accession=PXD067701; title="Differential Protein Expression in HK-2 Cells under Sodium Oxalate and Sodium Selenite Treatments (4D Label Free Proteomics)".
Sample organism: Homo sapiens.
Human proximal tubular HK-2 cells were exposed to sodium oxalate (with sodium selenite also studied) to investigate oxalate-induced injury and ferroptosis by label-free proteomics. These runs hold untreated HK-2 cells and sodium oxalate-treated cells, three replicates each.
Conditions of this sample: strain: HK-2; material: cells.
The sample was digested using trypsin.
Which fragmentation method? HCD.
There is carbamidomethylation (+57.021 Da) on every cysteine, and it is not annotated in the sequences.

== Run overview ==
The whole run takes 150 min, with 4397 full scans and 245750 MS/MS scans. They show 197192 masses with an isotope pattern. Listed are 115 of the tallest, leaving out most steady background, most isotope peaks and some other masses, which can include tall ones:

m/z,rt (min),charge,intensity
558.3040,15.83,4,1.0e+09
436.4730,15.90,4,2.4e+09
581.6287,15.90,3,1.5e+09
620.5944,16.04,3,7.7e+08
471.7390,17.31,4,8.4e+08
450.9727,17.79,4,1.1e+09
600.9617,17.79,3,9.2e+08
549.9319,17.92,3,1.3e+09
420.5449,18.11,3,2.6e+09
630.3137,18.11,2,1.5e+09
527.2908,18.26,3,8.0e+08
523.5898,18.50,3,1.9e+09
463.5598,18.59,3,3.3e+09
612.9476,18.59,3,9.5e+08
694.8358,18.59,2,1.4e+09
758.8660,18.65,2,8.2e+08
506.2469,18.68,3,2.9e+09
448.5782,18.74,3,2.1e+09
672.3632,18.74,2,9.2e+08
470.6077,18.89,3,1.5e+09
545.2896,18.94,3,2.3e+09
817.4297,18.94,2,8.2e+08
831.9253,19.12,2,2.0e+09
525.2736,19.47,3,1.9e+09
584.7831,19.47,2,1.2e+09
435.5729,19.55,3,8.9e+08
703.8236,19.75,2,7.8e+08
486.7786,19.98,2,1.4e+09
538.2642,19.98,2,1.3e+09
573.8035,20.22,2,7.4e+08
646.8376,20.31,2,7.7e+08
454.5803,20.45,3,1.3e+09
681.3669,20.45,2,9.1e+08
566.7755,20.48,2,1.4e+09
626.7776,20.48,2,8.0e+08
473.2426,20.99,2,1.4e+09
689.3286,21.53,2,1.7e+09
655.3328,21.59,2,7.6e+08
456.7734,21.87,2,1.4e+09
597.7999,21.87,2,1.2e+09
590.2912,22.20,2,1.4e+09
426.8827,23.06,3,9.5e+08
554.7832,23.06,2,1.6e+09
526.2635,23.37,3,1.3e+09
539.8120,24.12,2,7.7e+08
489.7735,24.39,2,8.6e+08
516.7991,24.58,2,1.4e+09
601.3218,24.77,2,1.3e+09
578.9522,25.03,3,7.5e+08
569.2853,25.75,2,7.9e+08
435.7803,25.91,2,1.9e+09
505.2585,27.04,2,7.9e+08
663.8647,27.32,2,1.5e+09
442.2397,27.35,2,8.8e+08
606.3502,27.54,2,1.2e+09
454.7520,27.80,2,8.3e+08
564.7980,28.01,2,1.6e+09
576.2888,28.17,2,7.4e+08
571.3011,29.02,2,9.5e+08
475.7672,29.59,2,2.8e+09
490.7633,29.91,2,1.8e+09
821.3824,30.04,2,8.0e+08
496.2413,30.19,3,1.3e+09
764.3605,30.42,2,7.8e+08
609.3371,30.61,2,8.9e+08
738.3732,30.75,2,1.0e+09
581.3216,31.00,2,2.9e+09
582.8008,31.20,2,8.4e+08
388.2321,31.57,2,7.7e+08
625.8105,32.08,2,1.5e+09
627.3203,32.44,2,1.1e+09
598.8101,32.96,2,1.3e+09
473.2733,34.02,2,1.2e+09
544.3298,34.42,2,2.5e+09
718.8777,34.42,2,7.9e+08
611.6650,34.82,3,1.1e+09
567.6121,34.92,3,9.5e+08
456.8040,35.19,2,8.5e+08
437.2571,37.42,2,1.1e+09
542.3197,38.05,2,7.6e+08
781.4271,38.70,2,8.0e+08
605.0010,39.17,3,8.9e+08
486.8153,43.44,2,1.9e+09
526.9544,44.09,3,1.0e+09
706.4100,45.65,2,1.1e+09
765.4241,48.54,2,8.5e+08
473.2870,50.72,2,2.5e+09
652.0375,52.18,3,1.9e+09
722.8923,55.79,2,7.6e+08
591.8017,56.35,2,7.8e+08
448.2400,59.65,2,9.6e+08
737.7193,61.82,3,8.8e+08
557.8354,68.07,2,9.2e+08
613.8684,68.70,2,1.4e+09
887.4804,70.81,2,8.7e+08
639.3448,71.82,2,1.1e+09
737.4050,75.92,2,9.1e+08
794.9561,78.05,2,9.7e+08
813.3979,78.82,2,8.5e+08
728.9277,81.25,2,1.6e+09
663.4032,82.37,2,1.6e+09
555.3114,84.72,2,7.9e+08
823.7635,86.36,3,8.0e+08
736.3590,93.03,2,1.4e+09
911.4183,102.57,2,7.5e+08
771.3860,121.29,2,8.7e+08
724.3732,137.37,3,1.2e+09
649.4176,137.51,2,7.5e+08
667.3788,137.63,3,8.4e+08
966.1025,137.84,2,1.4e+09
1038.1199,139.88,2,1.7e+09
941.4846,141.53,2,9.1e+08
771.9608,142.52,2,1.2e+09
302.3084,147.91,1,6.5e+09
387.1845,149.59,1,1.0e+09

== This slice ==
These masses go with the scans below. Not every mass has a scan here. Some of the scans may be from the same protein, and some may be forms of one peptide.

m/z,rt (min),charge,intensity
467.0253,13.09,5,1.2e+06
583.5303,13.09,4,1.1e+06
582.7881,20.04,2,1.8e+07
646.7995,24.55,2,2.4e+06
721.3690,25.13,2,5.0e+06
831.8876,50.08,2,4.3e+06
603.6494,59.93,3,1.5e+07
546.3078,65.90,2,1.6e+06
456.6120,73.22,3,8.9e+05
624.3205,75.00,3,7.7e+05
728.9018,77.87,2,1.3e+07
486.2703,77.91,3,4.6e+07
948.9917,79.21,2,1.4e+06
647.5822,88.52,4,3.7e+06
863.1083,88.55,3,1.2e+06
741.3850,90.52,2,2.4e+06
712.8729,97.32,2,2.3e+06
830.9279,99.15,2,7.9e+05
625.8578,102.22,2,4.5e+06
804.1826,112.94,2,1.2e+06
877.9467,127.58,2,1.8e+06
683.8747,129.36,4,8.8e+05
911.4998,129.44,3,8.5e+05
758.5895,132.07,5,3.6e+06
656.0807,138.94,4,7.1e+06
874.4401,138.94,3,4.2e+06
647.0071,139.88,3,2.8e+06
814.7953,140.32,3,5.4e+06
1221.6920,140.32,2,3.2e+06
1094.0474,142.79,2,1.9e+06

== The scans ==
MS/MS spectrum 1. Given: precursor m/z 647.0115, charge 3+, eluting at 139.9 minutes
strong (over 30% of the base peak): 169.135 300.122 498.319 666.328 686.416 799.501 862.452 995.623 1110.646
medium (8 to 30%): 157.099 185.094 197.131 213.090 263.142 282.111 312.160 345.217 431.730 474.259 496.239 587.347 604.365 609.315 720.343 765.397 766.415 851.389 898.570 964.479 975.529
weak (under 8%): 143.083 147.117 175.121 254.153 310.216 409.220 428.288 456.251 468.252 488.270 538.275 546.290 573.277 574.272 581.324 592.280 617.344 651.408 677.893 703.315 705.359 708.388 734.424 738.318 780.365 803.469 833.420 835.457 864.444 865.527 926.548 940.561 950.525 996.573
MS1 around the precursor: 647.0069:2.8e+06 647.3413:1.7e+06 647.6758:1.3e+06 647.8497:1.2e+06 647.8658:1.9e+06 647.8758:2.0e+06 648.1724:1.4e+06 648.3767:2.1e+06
Leading candidate: LAMQEFMILPVGAESFR (prob. 90%)
From: Gamma-enolase (ENO2, P09104)
Peak identities: y1 at 175.121, PVG internal at 254.153, LPV internal at 310.216, y3 at 409.220, y8²⁺ at 431.730, y9²⁺ at 488.270, y4 at 538.275, b5 at 573.277, y5-NH3 at 592.280, y16³⁺ at 609.315, y6 at 666.328, b6-NH3 at 703.315, b6 at 720.343, y7 at 765.397, b7 at 851.389, y8 at 862.452, b8 at 964.479, y9 at 975.529

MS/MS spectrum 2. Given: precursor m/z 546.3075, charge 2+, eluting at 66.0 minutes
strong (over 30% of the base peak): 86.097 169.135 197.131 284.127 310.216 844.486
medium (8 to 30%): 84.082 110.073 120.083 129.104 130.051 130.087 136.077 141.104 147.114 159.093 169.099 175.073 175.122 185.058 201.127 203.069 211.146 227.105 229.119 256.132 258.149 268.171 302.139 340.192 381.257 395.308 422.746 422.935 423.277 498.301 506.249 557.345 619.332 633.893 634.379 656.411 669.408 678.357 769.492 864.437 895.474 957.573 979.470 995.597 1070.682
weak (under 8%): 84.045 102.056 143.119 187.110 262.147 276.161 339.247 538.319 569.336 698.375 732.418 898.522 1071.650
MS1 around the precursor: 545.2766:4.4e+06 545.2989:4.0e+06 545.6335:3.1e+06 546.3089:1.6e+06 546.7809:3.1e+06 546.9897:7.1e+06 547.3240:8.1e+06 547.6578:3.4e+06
Leading candidate: VPYLMEAIR (prob. 55%)
From: Hydroxyacyl-coenzyme A dehydrogenase, mitochondrial (HADH, Q16836), if the peptide is right
Peak identities: Imm-E-H2O at 84.045, Imm-L/I at 86.097, Imm-E at 102.056, Imm-Y at 136.077, a2 at 169.135, y1 at 175.122, b2 at 197.131, y5 at 619.332, y6 at 732.418, y7 at 895.474

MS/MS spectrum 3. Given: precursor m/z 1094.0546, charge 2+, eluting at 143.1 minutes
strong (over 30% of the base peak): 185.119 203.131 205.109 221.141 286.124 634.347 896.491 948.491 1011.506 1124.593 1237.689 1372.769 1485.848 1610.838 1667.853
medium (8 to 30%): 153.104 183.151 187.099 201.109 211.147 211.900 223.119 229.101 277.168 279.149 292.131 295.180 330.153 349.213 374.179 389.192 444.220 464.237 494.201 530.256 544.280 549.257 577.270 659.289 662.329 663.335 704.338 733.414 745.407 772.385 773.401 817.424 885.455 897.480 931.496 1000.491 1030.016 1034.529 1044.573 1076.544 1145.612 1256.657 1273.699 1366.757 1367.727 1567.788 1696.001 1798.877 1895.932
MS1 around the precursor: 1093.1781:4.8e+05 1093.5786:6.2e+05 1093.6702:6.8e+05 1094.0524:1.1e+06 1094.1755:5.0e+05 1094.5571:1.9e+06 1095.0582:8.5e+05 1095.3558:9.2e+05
Leading candidate: AGYPMGPFELLDYVGLDTTK (prob. 99%)
From: Hydroxyacyl-coenzyme A dehydrogenase, mitochondrial (HADH, Q16836)
Peak identities: PMG internal at 286.124, b3 at 292.131, y3 at 349.213, b4 at 389.192, y4 at 464.237, y6 at 634.347, PMGPFE internal at 659.289, y7 at 733.414, y8 at 896.491, y17²⁺ at 948.491, y9 at 1011.506, y18²⁺ at 1030.016, y10 at 1124.593, y11 at 1237.689, y14 at 1610.838, y15 at 1667.853, y16 at 1798.877, y17 at 1895.932

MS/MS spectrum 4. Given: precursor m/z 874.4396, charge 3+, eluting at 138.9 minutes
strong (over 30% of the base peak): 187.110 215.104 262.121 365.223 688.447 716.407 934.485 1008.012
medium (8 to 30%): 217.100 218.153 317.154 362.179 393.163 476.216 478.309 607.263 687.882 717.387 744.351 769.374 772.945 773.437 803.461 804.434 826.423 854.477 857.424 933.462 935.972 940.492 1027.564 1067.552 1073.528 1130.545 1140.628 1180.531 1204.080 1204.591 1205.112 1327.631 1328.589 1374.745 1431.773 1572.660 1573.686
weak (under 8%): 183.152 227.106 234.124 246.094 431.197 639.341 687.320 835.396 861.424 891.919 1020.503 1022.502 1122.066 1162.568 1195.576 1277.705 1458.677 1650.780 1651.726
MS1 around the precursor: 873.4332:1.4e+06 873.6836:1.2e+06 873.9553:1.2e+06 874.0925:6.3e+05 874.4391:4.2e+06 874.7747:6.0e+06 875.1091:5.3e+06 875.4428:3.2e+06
Leading candidate: DVFNMFCYLGPHLSHDPILFAK (prob. 99%)
From: THO complex subunit 2 (THOC2, Q8NI27)
Peak identities: a2 at 187.110, b2 at 215.104, y2 at 218.153, FN-CO internal at 234.124, NM internal at 246.094, FN internal at 262.121, y3 at 365.223, FNM internal at 393.163, b4 at 476.216, y4 at 478.309, b5 at 607.263, y11²⁺ at 639.341, PHLSHD internal at 687.320, y12²⁺ at 687.882, y6 at 688.447, y14²⁺ at 772.945, y7 at 803.461, y15²⁺ at 854.477, y16²⁺ at 934.485, y17²⁺ at 1008.012, y9 at 1027.564, y18²⁺ at 1073.528, y19²⁺ at 1130.545, y10 at 1140.628, y20-NH3²⁺ at 1195.576, y20²⁺ at 1204.080, y20²⁺+i at 1204.591, y11 at 1277.705, y12 at 1374.745, y13 at 1431.773

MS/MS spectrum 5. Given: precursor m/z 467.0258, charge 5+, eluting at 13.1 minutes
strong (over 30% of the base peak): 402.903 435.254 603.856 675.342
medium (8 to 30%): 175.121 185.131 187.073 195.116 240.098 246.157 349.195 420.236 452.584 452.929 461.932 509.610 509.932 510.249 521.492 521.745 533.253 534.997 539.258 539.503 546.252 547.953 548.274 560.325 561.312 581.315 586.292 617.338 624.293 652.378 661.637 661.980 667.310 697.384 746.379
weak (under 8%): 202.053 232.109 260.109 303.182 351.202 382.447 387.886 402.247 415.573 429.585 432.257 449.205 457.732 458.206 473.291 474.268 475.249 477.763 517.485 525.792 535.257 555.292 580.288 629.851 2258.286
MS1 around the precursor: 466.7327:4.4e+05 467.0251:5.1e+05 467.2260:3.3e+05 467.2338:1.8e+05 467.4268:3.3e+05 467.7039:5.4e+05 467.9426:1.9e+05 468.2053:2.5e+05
Leading candidate: IAM(+15.99)ENDDGRTEEEKHSAVQR (prob. 90%)
From: Ataxin-2-like protein (ATXN2L, Q8WWM7)
Peak identities: y1 at 175.121, b2 at 185.131, y2 at 303.182, y6²⁺ at 349.195, y3 at 402.247, y4 at 473.291, y8²⁺ at 477.763, y13³⁺ at 509.610, y14³⁺ at 547.953, y5 at 560.325, y15³⁺ at 586.292, y16³⁺ at 624.293, y17³⁺ at 667.310, y6 at 697.384

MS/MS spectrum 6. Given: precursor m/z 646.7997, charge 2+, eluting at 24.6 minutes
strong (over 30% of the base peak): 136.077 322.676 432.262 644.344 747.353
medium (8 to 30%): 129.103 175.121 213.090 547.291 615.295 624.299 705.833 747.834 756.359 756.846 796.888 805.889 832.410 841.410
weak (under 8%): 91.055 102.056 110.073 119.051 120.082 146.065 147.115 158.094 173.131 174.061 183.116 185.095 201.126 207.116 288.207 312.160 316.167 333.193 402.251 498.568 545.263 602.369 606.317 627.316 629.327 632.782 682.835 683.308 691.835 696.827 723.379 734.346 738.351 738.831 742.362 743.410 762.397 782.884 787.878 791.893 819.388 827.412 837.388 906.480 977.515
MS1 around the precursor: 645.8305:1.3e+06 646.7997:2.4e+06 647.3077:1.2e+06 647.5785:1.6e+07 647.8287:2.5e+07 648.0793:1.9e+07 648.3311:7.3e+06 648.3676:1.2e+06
Leading candidate: (+42.01)-MDNQCTVQVR (prob. 90%)
From: Protein ENL (MLLT1, Q03111)
Peak identities: a1 at 146.065, y1-NH3 at 158.094, b1 at 174.061, y1 at 175.121, y3 at 402.251, y5 at 602.369, y6 at 762.397
Probably co-isolated: KTHIQDNHDGTYTVAYVPDVTGR/4 at m/z 647.58, with y3 at 333.193, y4 at 432.262, y5 at 547.291, y6 at 644.344, y7 at 743.410, y8 at 906.480, y9 at 977.515

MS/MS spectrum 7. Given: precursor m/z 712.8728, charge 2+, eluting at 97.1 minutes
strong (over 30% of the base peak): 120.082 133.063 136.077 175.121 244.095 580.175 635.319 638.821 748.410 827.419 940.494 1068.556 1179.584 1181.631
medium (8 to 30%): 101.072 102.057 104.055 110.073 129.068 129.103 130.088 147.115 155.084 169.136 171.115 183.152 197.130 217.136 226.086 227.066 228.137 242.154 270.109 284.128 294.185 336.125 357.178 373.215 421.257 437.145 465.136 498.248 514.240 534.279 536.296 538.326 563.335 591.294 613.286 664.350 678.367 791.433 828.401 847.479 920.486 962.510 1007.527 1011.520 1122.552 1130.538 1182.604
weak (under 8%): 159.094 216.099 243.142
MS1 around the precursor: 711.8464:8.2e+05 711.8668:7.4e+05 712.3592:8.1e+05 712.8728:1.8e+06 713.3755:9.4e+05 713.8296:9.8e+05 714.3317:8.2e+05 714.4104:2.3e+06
Leading candidate: DQLGALYQDFVR (prob. 99%)
From: Gamma-enolase (ENO2, P09104)
Peak identities: Imm-Q at 101.072, Imm-F at 120.082, Imm-Y at 136.077, y1 at 175.121, a2 at 216.099, b2-H2O at 226.086, b2-NH3 at 227.066, LGA internal at 242.154, b2 at 244.095, b3 at 357.178, y3 at 421.257, y4 at 536.296, y5 at 664.350, y6 at 827.419, y7 at 940.494, y8 at 1011.520, y9 at 1068.556, y10 at 1181.631

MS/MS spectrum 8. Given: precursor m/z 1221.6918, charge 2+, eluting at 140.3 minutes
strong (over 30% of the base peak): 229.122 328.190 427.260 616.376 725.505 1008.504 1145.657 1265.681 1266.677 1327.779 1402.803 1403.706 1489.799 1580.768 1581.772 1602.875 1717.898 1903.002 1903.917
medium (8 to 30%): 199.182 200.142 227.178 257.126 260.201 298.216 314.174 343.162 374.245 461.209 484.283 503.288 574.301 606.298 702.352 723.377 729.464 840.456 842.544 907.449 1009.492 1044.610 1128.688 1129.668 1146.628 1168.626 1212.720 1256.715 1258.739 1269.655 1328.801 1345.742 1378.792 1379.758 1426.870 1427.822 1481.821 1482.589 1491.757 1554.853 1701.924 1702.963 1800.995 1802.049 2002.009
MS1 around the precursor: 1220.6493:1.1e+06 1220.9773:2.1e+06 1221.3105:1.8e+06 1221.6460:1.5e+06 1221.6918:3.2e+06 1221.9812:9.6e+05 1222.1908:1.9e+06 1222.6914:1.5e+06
Leading candidate: LIAELGQDLSGSITSDLILENIK (prob. 99%)
From: THO complex subunit 2 (THOC2, Q8NI27)
Peak identities: a2 at 199.182, b2 at 227.178, y2 at 260.201, b3 at 298.216, IAE internal at 314.174, y3 at 374.245, b4 at 427.260, y4 at 503.288, y5 at 616.376, y6 at 729.464, b8 at 840.456, y7 at 842.544, y9 at 1044.610, y10 at 1145.657, y11 at 1258.739, y12-H2O at 1327.779, y12 at 1345.742, y13 at 1402.803, y14 at 1489.799, y18 at 1903.002

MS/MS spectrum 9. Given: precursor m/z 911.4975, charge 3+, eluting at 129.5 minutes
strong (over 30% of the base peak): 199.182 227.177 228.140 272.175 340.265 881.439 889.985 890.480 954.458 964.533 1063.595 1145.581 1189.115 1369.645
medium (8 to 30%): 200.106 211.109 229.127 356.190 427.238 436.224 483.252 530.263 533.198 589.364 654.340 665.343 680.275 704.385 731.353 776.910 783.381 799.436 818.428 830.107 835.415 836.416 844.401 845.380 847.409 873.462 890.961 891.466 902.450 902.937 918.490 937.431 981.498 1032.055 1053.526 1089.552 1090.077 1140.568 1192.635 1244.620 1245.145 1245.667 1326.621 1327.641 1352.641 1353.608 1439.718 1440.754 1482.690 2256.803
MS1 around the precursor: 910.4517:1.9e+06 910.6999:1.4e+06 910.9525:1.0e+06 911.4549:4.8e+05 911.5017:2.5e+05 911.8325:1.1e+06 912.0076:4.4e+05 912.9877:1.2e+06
Leading candidate: VQQAQDLDHIIAAHEVFLDTIISR (prob. 90%)
From: Gamma-tubulin complex component 3 (TUBGCP3, Q96CW5)
Peak identities: b2-NH3 at 211.109, b3 at 356.190, y5 at 589.364, y11²⁺ at 665.343, y6 at 704.385, b7 at 783.381, b15²⁺ at 835.415, y8 at 964.533, y18²⁺ at 1032.055, y9 at 1063.595, y19²⁺ at 1089.552, y21²⁺ at 1189.115, y10 at 1192.635, b11-NH3 at 1244.620

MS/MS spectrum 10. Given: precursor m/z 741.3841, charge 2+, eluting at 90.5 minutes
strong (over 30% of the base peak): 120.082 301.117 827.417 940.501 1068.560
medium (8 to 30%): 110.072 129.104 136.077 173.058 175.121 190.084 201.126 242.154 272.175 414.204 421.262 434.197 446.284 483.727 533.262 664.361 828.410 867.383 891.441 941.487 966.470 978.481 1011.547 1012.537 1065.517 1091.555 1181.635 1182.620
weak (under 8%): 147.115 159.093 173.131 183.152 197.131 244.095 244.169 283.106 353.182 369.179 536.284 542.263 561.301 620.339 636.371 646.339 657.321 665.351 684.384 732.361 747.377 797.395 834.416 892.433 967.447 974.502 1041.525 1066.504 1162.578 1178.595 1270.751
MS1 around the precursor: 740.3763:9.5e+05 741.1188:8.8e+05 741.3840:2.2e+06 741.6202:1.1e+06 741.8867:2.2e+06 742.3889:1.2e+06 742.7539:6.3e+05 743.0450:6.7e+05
Against scan 7, this peptide measures about 57.02 Da heavier. The peaks in common include that scan's y1, y3, y4, y6, y7, y9 and y10. Moved by the same mass: that scan's b2 to 301.117 (b3 here), b3 to 414.204 (b4 here).
Leading candidate: GDQLGALYQDFVR (prob. 99%)
From: Gamma-enolase (ENO2, P09104)
Peak identities: Imm-F at 120.082, Imm-Y at 136.077, b2 at 173.058, y1 at 175.121, QL internal at 242.154, DQ internal at 244.095, b3-H2O at 283.106, b3 at 301.117, b4 at 414.204, y3 at 421.262, y4 at 536.284, b6 at 542.263, y5-H2O at 646.339, y6 at 827.417, y7 at 940.501, y8 at 1011.547, y9 at 1068.560, y10 at 1181.635

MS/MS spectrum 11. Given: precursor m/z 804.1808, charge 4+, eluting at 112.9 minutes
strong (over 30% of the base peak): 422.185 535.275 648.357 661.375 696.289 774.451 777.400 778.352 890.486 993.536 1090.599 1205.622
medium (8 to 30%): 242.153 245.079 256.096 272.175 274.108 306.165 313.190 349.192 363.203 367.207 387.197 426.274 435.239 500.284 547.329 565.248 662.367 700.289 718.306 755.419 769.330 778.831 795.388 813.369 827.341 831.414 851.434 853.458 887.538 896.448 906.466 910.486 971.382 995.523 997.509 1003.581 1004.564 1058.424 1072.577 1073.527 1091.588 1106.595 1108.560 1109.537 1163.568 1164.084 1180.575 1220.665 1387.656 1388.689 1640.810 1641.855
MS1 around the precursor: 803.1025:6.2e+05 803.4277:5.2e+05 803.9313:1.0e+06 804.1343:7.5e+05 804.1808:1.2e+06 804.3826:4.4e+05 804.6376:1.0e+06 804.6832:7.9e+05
Leading candidate: SPEDPEKLPIAKPNNAYEFGQIINALSTR with an M+1 precursor (prob. 60%) / SPEDPEKLPIAKPNNAYEFGQ(+0.98)IINALSTR (prob. 25%)
A deamidated peptide is hard to tell from a heavier isotope of the unmodified one.
From: Sperm-associated antigen 1 (SPAG1, Q07617)
Peak identities (first sequence): y3 at 363.203, y5 at 547.329, y6 at 661.375, y7 at 774.451, b16²⁺ at 851.434, y23³⁺ at 853.458, y8 at 887.538, b8 at 896.448, b18²⁺ at 997.509, b10 at 1106.595, b21²⁺ at 1163.568

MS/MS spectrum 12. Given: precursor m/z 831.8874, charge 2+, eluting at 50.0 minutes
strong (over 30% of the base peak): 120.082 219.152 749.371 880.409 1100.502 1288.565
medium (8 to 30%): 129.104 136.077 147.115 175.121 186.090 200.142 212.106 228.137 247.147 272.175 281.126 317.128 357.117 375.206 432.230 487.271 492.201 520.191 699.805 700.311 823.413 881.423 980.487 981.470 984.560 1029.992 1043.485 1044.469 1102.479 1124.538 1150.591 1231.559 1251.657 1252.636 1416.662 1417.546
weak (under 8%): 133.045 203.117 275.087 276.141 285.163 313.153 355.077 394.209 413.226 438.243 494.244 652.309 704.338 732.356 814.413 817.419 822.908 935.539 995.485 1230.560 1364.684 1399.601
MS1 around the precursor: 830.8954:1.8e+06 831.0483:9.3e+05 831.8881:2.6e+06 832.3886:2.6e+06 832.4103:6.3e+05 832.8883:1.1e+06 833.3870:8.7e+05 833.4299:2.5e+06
Leading candidate: FVQGMGYMPSASMTR (prob. 99%)
From: Protein NDRG1 (NDRG1, Q92597)
Peak identities: Imm-F at 120.082, Imm-Y at 136.077, y1 at 175.121, QG internal at 186.090, VQ-CO internal at 200.142, a2 at 219.152, VQ internal at 228.137, b2 at 247.147, b3 at 375.206, b4 at 432.230, y4 at 494.244, y6 at 652.309, y13-H2O²⁺ at 699.805, y13-NH3²⁺ at 700.311, y7 at 749.371, y8 at 880.409, y9 at 1043.485, y10 at 1100.502, y12 at 1288.565, y13-NH3 at 1399.601

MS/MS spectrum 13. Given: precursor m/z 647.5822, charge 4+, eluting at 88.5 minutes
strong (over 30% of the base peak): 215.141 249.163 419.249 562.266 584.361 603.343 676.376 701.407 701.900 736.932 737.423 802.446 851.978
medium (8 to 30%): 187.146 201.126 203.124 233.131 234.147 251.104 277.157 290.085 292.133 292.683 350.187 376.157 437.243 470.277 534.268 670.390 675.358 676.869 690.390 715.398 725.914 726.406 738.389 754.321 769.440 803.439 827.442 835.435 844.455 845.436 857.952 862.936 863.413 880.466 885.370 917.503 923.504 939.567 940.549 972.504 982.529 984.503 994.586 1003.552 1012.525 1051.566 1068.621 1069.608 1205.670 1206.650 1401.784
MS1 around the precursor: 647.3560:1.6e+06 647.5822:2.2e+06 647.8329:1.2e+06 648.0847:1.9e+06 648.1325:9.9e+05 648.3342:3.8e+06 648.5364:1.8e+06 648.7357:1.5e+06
Leading candidate: YITSCEMVMAPVHEAVVSLHVSK (prob. 99%)
From: THO complex subunit 2 (THOC2, Q8NI27)
Peak identities: y2 at 234.147, a2 at 249.163, b2 at 277.157, y4 at 470.277, y11²⁺ at 603.343, y6 at 670.390, y13²⁺ at 701.407, y14²⁺ at 736.932, b6 at 754.321, y15²⁺ at 802.446, y16²⁺ at 851.978, b7 at 885.370, y17²⁺ at 917.503, y9 at 939.567, y10-NH3 at 1051.566, y10 at 1068.621, y11 at 1205.670, y13 at 1401.784

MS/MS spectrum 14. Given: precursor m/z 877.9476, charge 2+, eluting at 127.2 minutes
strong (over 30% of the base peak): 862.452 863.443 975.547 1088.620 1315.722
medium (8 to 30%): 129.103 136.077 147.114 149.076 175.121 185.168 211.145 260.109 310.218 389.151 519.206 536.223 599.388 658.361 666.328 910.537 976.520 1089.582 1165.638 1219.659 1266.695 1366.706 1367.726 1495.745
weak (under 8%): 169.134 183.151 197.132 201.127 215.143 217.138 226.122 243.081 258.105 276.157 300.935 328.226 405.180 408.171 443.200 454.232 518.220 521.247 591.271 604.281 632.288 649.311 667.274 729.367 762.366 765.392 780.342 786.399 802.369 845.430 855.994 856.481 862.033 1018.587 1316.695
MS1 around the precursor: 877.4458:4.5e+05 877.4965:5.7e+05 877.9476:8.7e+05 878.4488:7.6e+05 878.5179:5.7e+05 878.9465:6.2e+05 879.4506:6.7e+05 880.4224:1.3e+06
Against scan 1, the neutral mass is about 184.13 Da lighter. The peaks in common include that scan's y1, y6, y7, y8 and y9. Moved by the same mass: that scan's b5 to 389.151 (b3 here), b6 to 536.223 (b4 here), b8 to 780.342 (b6 here).
Leading candidate: MQEFMILPVGAESFR (prob. 99%)
From: Gamma-enolase (ENO2, P09104)
Peak identities: y1 at 175.121, b2-NH3 at 243.081, b2 at 260.109, LPV internal at 310.218, b3 at 389.151, QEF internal at 405.180, PVGAE internal at 454.232, b4-H2O at 518.220, y4-NH3 at 521.247, b4 at 536.223, y6-NH3 at 649.311, y6 at 666.328, b5 at 667.274, y7 at 765.392, b6 at 780.342, y8-NH3 at 845.430, y8 at 862.452, y9 at 975.547, y10 at 1088.620, y11 at 1219.659, y12 at 1366.706, y13 at 1495.745

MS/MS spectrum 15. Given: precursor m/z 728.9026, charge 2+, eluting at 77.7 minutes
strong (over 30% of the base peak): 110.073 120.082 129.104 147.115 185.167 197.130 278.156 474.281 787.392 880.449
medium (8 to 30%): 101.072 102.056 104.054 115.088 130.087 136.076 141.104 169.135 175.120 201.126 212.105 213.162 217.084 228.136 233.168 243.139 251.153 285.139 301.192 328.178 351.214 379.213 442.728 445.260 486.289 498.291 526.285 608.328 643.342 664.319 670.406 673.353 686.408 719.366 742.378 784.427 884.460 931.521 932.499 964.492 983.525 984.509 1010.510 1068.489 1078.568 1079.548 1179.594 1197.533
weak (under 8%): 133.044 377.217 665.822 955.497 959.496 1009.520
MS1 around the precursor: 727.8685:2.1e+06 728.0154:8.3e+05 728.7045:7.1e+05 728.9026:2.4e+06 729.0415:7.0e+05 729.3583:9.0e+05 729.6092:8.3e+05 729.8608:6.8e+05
Leading candidate: AGLHFFNPVPVMK (prob. 99%)
From: Hydroxyacyl-coenzyme A dehydrogenase, mitochondrial (HADH, Q16836)
Peak identities: a2 at 101.072, Imm-M at 104.054, Imm-H at 110.073, Imm-F at 120.082, y1-H2O at 129.104, y1-NH3 at 130.087, y1 at 147.115, PV-CO internal at 169.135, PV internal at 197.130, NP internal at 212.105, LH internal at 251.153, y2 at 278.156, HF internal at 285.139, b6-H2O²⁺ at 328.178, b4 at 379.213, b8²⁺ at 442.728, y4 at 474.281, a5 at 498.291, b5 at 526.285, y10²⁺ at 608.328, y6 at 670.406, b6 at 673.353, b7 at 787.392, b8 at 884.460, y8 at 931.521, b9 at 983.525, y9 at 1078.568

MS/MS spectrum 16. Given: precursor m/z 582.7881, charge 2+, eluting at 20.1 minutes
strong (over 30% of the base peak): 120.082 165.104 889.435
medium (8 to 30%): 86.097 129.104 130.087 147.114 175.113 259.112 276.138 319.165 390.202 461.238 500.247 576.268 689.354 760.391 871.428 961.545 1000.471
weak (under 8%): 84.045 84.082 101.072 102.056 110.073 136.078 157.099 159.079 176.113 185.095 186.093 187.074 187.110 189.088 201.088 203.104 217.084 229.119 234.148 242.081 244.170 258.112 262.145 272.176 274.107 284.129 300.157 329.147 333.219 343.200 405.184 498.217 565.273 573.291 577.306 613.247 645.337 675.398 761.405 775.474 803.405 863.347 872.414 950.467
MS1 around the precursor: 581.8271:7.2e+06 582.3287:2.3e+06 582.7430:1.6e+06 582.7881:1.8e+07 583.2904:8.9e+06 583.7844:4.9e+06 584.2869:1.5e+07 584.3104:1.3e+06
Leading candidate: FQEALDAAGDK (prob. 99%)
From: Thioredoxin (TXN, P10599)
Peak identities: Imm-E-H2O at 84.045, Imm-K-NH3 at 84.082, Imm-L/I at 86.097, Imm-Q at 101.072, Imm-E at 102.056, Imm-F at 120.082, y1-H2O at 129.104, y1-NH3 at 130.087, y1 at 147.114, DA-CO internal at 159.079, DA internal at 187.074, EA internal at 201.088, LD internal at 229.119, QE internal at 258.112, b2-NH3 at 259.112, y2 at 262.145, b2 at 276.138, ALD internal at 300.157, y3 at 319.165, QEA internal at 329.147, y4 at 390.202, b3 at 405.184, y5 at 461.238, y10-H2O²⁺ at 500.247, y6 at 576.268, y7 at 689.354, y8 at 760.391, y9-H2O at 871.428, y9-NH3 at 872.414, y9 at 889.435, y10-NH3 at 1000.471

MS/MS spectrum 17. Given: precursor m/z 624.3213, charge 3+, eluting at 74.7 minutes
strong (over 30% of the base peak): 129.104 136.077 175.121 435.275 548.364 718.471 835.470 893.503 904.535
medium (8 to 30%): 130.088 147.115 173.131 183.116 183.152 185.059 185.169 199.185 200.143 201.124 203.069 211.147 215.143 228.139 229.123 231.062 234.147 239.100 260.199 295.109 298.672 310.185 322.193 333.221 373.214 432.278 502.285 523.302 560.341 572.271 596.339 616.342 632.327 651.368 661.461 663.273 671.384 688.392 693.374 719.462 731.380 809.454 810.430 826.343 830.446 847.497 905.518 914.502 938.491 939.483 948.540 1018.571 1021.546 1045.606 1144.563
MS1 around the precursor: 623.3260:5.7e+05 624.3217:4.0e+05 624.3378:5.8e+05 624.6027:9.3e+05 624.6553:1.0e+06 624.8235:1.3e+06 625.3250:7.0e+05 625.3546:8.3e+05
Leading candidate: LCQTCYPLFQQVVSK (prob. 99%)
From: Osteopetrosis-associated transmembrane protein 1 (OSTM1, Q86WC4)
Peak identities: y1-H2O at 129.104, y1-NH3 at 130.088, Imm-Y at 136.077, y1 at 147.115, y2 at 234.147, y4 at 432.278, y9²⁺ at 523.302, y5 at 560.341, y6-NH3 at 671.384, y6 at 688.392, y7 at 835.470, y8 at 948.540, y9 at 1045.606

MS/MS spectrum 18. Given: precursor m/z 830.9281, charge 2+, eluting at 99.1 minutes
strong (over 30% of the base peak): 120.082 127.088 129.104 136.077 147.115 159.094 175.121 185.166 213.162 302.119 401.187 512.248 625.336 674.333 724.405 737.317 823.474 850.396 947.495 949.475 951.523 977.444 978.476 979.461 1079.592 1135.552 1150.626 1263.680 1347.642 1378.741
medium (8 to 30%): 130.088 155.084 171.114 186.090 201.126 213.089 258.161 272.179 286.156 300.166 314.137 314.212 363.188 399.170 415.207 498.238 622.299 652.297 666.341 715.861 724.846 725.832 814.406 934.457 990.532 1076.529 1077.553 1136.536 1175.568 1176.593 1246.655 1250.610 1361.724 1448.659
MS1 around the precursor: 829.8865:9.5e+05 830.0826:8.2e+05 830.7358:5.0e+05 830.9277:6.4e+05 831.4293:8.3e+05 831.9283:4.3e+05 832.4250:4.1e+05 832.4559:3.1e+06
Leading candidate: IVTPDWVLDCVSEK (prob. 99%)
From: PAX-interacting protein 1 (PAXIP1, Q6ZW49)
Peak identities: y1-H2O at 129.104, y1-NH3 at 130.088, y1 at 147.115, Imm-W at 159.094, a2 at 185.166, b2 at 213.162, TPD internal at 314.137, b3 at 314.212, y3 at 363.188, PDW internal at 399.170, DWV internal at 401.187, PDWV internal at 498.238, y5 at 622.299, y11²⁺ at 674.333, y12²⁺ at 724.846, y6 at 737.317, y7 at 850.396, y8 at 949.475, y9 at 1135.552, y11 at 1347.642, y12 at 1448.659

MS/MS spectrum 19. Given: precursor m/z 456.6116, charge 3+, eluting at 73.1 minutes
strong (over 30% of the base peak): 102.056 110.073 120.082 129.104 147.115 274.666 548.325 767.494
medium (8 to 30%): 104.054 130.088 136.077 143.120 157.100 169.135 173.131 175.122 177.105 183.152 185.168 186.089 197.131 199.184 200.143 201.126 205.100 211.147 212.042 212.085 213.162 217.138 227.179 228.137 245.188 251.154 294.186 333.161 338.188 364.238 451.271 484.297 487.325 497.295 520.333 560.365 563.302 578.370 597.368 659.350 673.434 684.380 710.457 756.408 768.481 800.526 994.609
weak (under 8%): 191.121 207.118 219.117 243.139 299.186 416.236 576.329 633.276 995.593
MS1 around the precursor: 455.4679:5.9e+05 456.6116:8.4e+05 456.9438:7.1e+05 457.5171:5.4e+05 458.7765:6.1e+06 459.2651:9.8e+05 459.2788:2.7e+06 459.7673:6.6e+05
Leading candidate: LIHITIEPLYR (prob. 90%)
From: THO complex subunit 2 (THOC2, Q8NI27)
Peak identities: Imm-E at 102.056, Imm-H at 110.073, Imm-Y at 136.077, y1 at 175.122, a2 at 199.184, b2 at 227.179, y4²⁺ at 274.666, y2 at 338.188, b3 at 364.238, y3 at 451.271, y4 at 548.325, b5-H2O at 560.365, b5 at 578.370, y5-H2O at 659.350

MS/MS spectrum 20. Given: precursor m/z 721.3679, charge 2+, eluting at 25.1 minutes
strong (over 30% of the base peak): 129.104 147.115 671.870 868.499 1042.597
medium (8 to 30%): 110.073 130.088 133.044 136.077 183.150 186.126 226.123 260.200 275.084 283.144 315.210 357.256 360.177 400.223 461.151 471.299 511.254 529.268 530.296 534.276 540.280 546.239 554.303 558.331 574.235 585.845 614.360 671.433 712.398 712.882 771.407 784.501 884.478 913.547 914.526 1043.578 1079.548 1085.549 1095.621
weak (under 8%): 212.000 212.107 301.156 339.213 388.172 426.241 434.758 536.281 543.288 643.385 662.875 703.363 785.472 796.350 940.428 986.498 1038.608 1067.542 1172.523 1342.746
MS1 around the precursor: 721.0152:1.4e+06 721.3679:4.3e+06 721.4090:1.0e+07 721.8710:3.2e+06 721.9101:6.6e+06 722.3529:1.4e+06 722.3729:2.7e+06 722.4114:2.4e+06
Leading candidate: ADCGGLPQISQPAK (prob. 99%)
From: Protein NDRG1 (NDRG1, Q92597)
Peak identities: y1-H2O at 129.104, y1-NH3 at 130.088, Imm-C(cam) at 133.044, y1 at 147.115, CGG internal at 275.084, y3 at 315.210, CGGL internal at 388.172, y4-NH3 at 426.241, b5 at 461.151, y5 at 530.296, a6 at 546.239, PQISQ internal at 554.303, b6 at 574.235, y6 at 643.385, y8 at 868.499, y10 at 1038.608, y11 at 1095.621

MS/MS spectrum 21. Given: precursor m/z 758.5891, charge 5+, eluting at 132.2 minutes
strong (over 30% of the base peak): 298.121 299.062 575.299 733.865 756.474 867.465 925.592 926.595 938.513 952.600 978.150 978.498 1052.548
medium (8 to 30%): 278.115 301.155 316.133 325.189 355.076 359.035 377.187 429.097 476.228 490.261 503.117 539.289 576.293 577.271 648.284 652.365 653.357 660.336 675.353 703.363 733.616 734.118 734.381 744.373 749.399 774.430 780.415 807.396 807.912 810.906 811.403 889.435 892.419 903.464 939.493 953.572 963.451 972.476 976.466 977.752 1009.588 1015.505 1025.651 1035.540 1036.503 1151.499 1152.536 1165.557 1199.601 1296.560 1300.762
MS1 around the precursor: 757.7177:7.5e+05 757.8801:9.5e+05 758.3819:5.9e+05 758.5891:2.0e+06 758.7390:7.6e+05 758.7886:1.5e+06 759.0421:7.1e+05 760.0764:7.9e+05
Leading candidate: ISGWTQALPDMVVSHLFGKEEMQSNVEVVHTYR with an M+1 precursor (prob. 60%)
From: Protein NDRG1 (NDRG1, Q92597), if the peptide is right
Peak identities: y4 at 576.293, y5 at 675.353, b7 at 744.373, y6 at 774.430, y7 at 903.464, y26³⁺ at 1015.505

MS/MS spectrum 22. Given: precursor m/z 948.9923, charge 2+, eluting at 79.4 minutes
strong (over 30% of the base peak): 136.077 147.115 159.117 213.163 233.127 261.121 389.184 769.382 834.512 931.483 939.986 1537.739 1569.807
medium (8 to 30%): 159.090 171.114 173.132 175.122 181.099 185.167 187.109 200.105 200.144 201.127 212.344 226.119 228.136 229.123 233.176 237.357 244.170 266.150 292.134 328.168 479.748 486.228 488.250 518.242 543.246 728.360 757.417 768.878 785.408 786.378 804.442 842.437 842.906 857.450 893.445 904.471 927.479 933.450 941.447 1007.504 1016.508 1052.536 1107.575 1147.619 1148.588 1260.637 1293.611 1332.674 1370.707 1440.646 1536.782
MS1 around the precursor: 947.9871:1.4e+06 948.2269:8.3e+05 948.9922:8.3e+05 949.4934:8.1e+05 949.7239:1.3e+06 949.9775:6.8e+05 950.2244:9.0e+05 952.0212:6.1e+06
Leading candidate: unknown

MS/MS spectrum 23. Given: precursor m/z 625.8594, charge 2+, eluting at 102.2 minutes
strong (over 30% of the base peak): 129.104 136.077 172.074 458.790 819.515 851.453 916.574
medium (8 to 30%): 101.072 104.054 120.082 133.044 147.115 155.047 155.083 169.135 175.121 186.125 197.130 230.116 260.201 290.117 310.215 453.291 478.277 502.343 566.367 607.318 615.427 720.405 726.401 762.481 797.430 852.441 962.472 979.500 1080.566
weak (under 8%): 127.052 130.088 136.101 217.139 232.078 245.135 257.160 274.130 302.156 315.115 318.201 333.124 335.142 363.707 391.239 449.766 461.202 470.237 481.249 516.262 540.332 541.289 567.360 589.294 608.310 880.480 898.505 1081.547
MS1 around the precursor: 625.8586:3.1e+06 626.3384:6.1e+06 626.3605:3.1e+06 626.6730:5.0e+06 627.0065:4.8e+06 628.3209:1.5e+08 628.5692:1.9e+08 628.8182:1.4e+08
Leading candidate: GNYPGFLTILR (prob. 99%)
From: THO complex subunit 2 (THOC2, Q8NI27)
Peak identities: Imm-F at 120.082, Imm-Y at 136.077, b2-NH3 at 155.047, PG internal at 155.083, b2 at 172.074, y1 at 175.121, PGF internal at 302.156, b3 at 335.142, y8²⁺ at 458.790, y4 at 502.343, y5 at 615.427, y7 at 819.515, y8 at 916.574

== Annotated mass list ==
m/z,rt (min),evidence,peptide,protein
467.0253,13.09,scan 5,IAM(+15.99)ENDDGRTEEEKHSAVQR,ATXN2L
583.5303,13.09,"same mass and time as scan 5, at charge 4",IAM(+15.99)ENDDGRTEEEKHSAVQR,ATXN2L
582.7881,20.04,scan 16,FQEALDAAGDK,TXN
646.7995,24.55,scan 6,(+42.01)-MDNQCTVQVR,MLLT1
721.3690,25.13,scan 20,ADCGGLPQISQPAK,NDRG1
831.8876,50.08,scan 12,FVQGMGYMPSASMTR,NDRG1
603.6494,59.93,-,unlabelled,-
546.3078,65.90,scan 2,VPYLMEAIR (uncertain),"HADH, if the peptide is right"
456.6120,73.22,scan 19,LIHITIEPLYR,THOC2
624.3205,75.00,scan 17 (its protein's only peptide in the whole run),LCQTCYPLFQQVVSK,OSTM1 (rests on one peptide)
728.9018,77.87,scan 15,AGLHFFNPVPVMK,HADH
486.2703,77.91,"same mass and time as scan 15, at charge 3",AGLHFFNPVPVMK,HADH
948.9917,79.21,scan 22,unlabelled,-
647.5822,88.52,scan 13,YITSCEMVMAPVHEAVVSLHVSK,THOC2
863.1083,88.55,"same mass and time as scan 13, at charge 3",YITSCEMVMAPVHEAVVSLHVSK,THOC2
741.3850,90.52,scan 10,GDQLGALYQDFVR,ENO2
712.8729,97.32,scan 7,DQLGALYQDFVR,ENO2
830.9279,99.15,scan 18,IVTPDWVLDCVSEK,PAXIP1
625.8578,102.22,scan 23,GNYPGFLTILR,THOC2
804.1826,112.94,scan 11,SPEDPEKLPIAKPNNAYEFGQIINALSTR with an M+1 precursor (uncertain),SPAG1
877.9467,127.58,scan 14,MQEFMILPVGAESFR,ENO2
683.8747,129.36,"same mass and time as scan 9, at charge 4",VQQAQDLDHIIAAHEVFLDTIISR,TUBGCP3
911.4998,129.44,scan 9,VQQAQDLDHIIAAHEVFLDTIISR,TUBGCP3
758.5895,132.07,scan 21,ISGWTQALPDMVVSHLFGKEEMQSNVEVVHTYR with an M+1 precursor (uncertain),"NDRG1, if the peptide is right"
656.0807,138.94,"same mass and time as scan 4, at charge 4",DVFNMFCYLGPHLSHDPILFAK,THOC2
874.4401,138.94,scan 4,DVFNMFCYLGPHLSHDPILFAK,THOC2
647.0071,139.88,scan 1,LAMQEFMILPVGAESFR,ENO2
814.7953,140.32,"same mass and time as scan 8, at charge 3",LIAELGQDLSGSITSDLILENIK,THOC2
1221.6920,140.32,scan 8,LIAELGQDLSGSITSDLILENIK,THOC2
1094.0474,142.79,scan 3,AGYPMGPFELLDYVGLDTTK,HADH

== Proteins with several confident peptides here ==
- Scans 1, 7, 10 and 14: 4 peptides of Gamma-enolase (ENO2, P09104). These scans cover residues 163-179 and 273-285 of its 434 residues.
- Scans 3 and 15: 2 peptides of Hydroxyacyl-coenzyme A dehydrogenase, mitochondrial (HADH, Q16836). These scans cover residues 167-179 and 252-271 of its 314 residues. Scan 2 may belong here too.
- Scans 4, 8, 13, 19 and 23: 5 peptides of THO complex subunit 2 (THOC2, Q8NI27). These scans cover residues 175-197, 386-396, 430-451, 849-871 and 1065-1075 of its 1593 residues.
- Scans 12 and 20: 2 peptides of Protein NDRG1 (NDRG1, Q92597). These scans cover residues 287-300 and 308-322 of its 394 residues. Scan 21 may belong here too.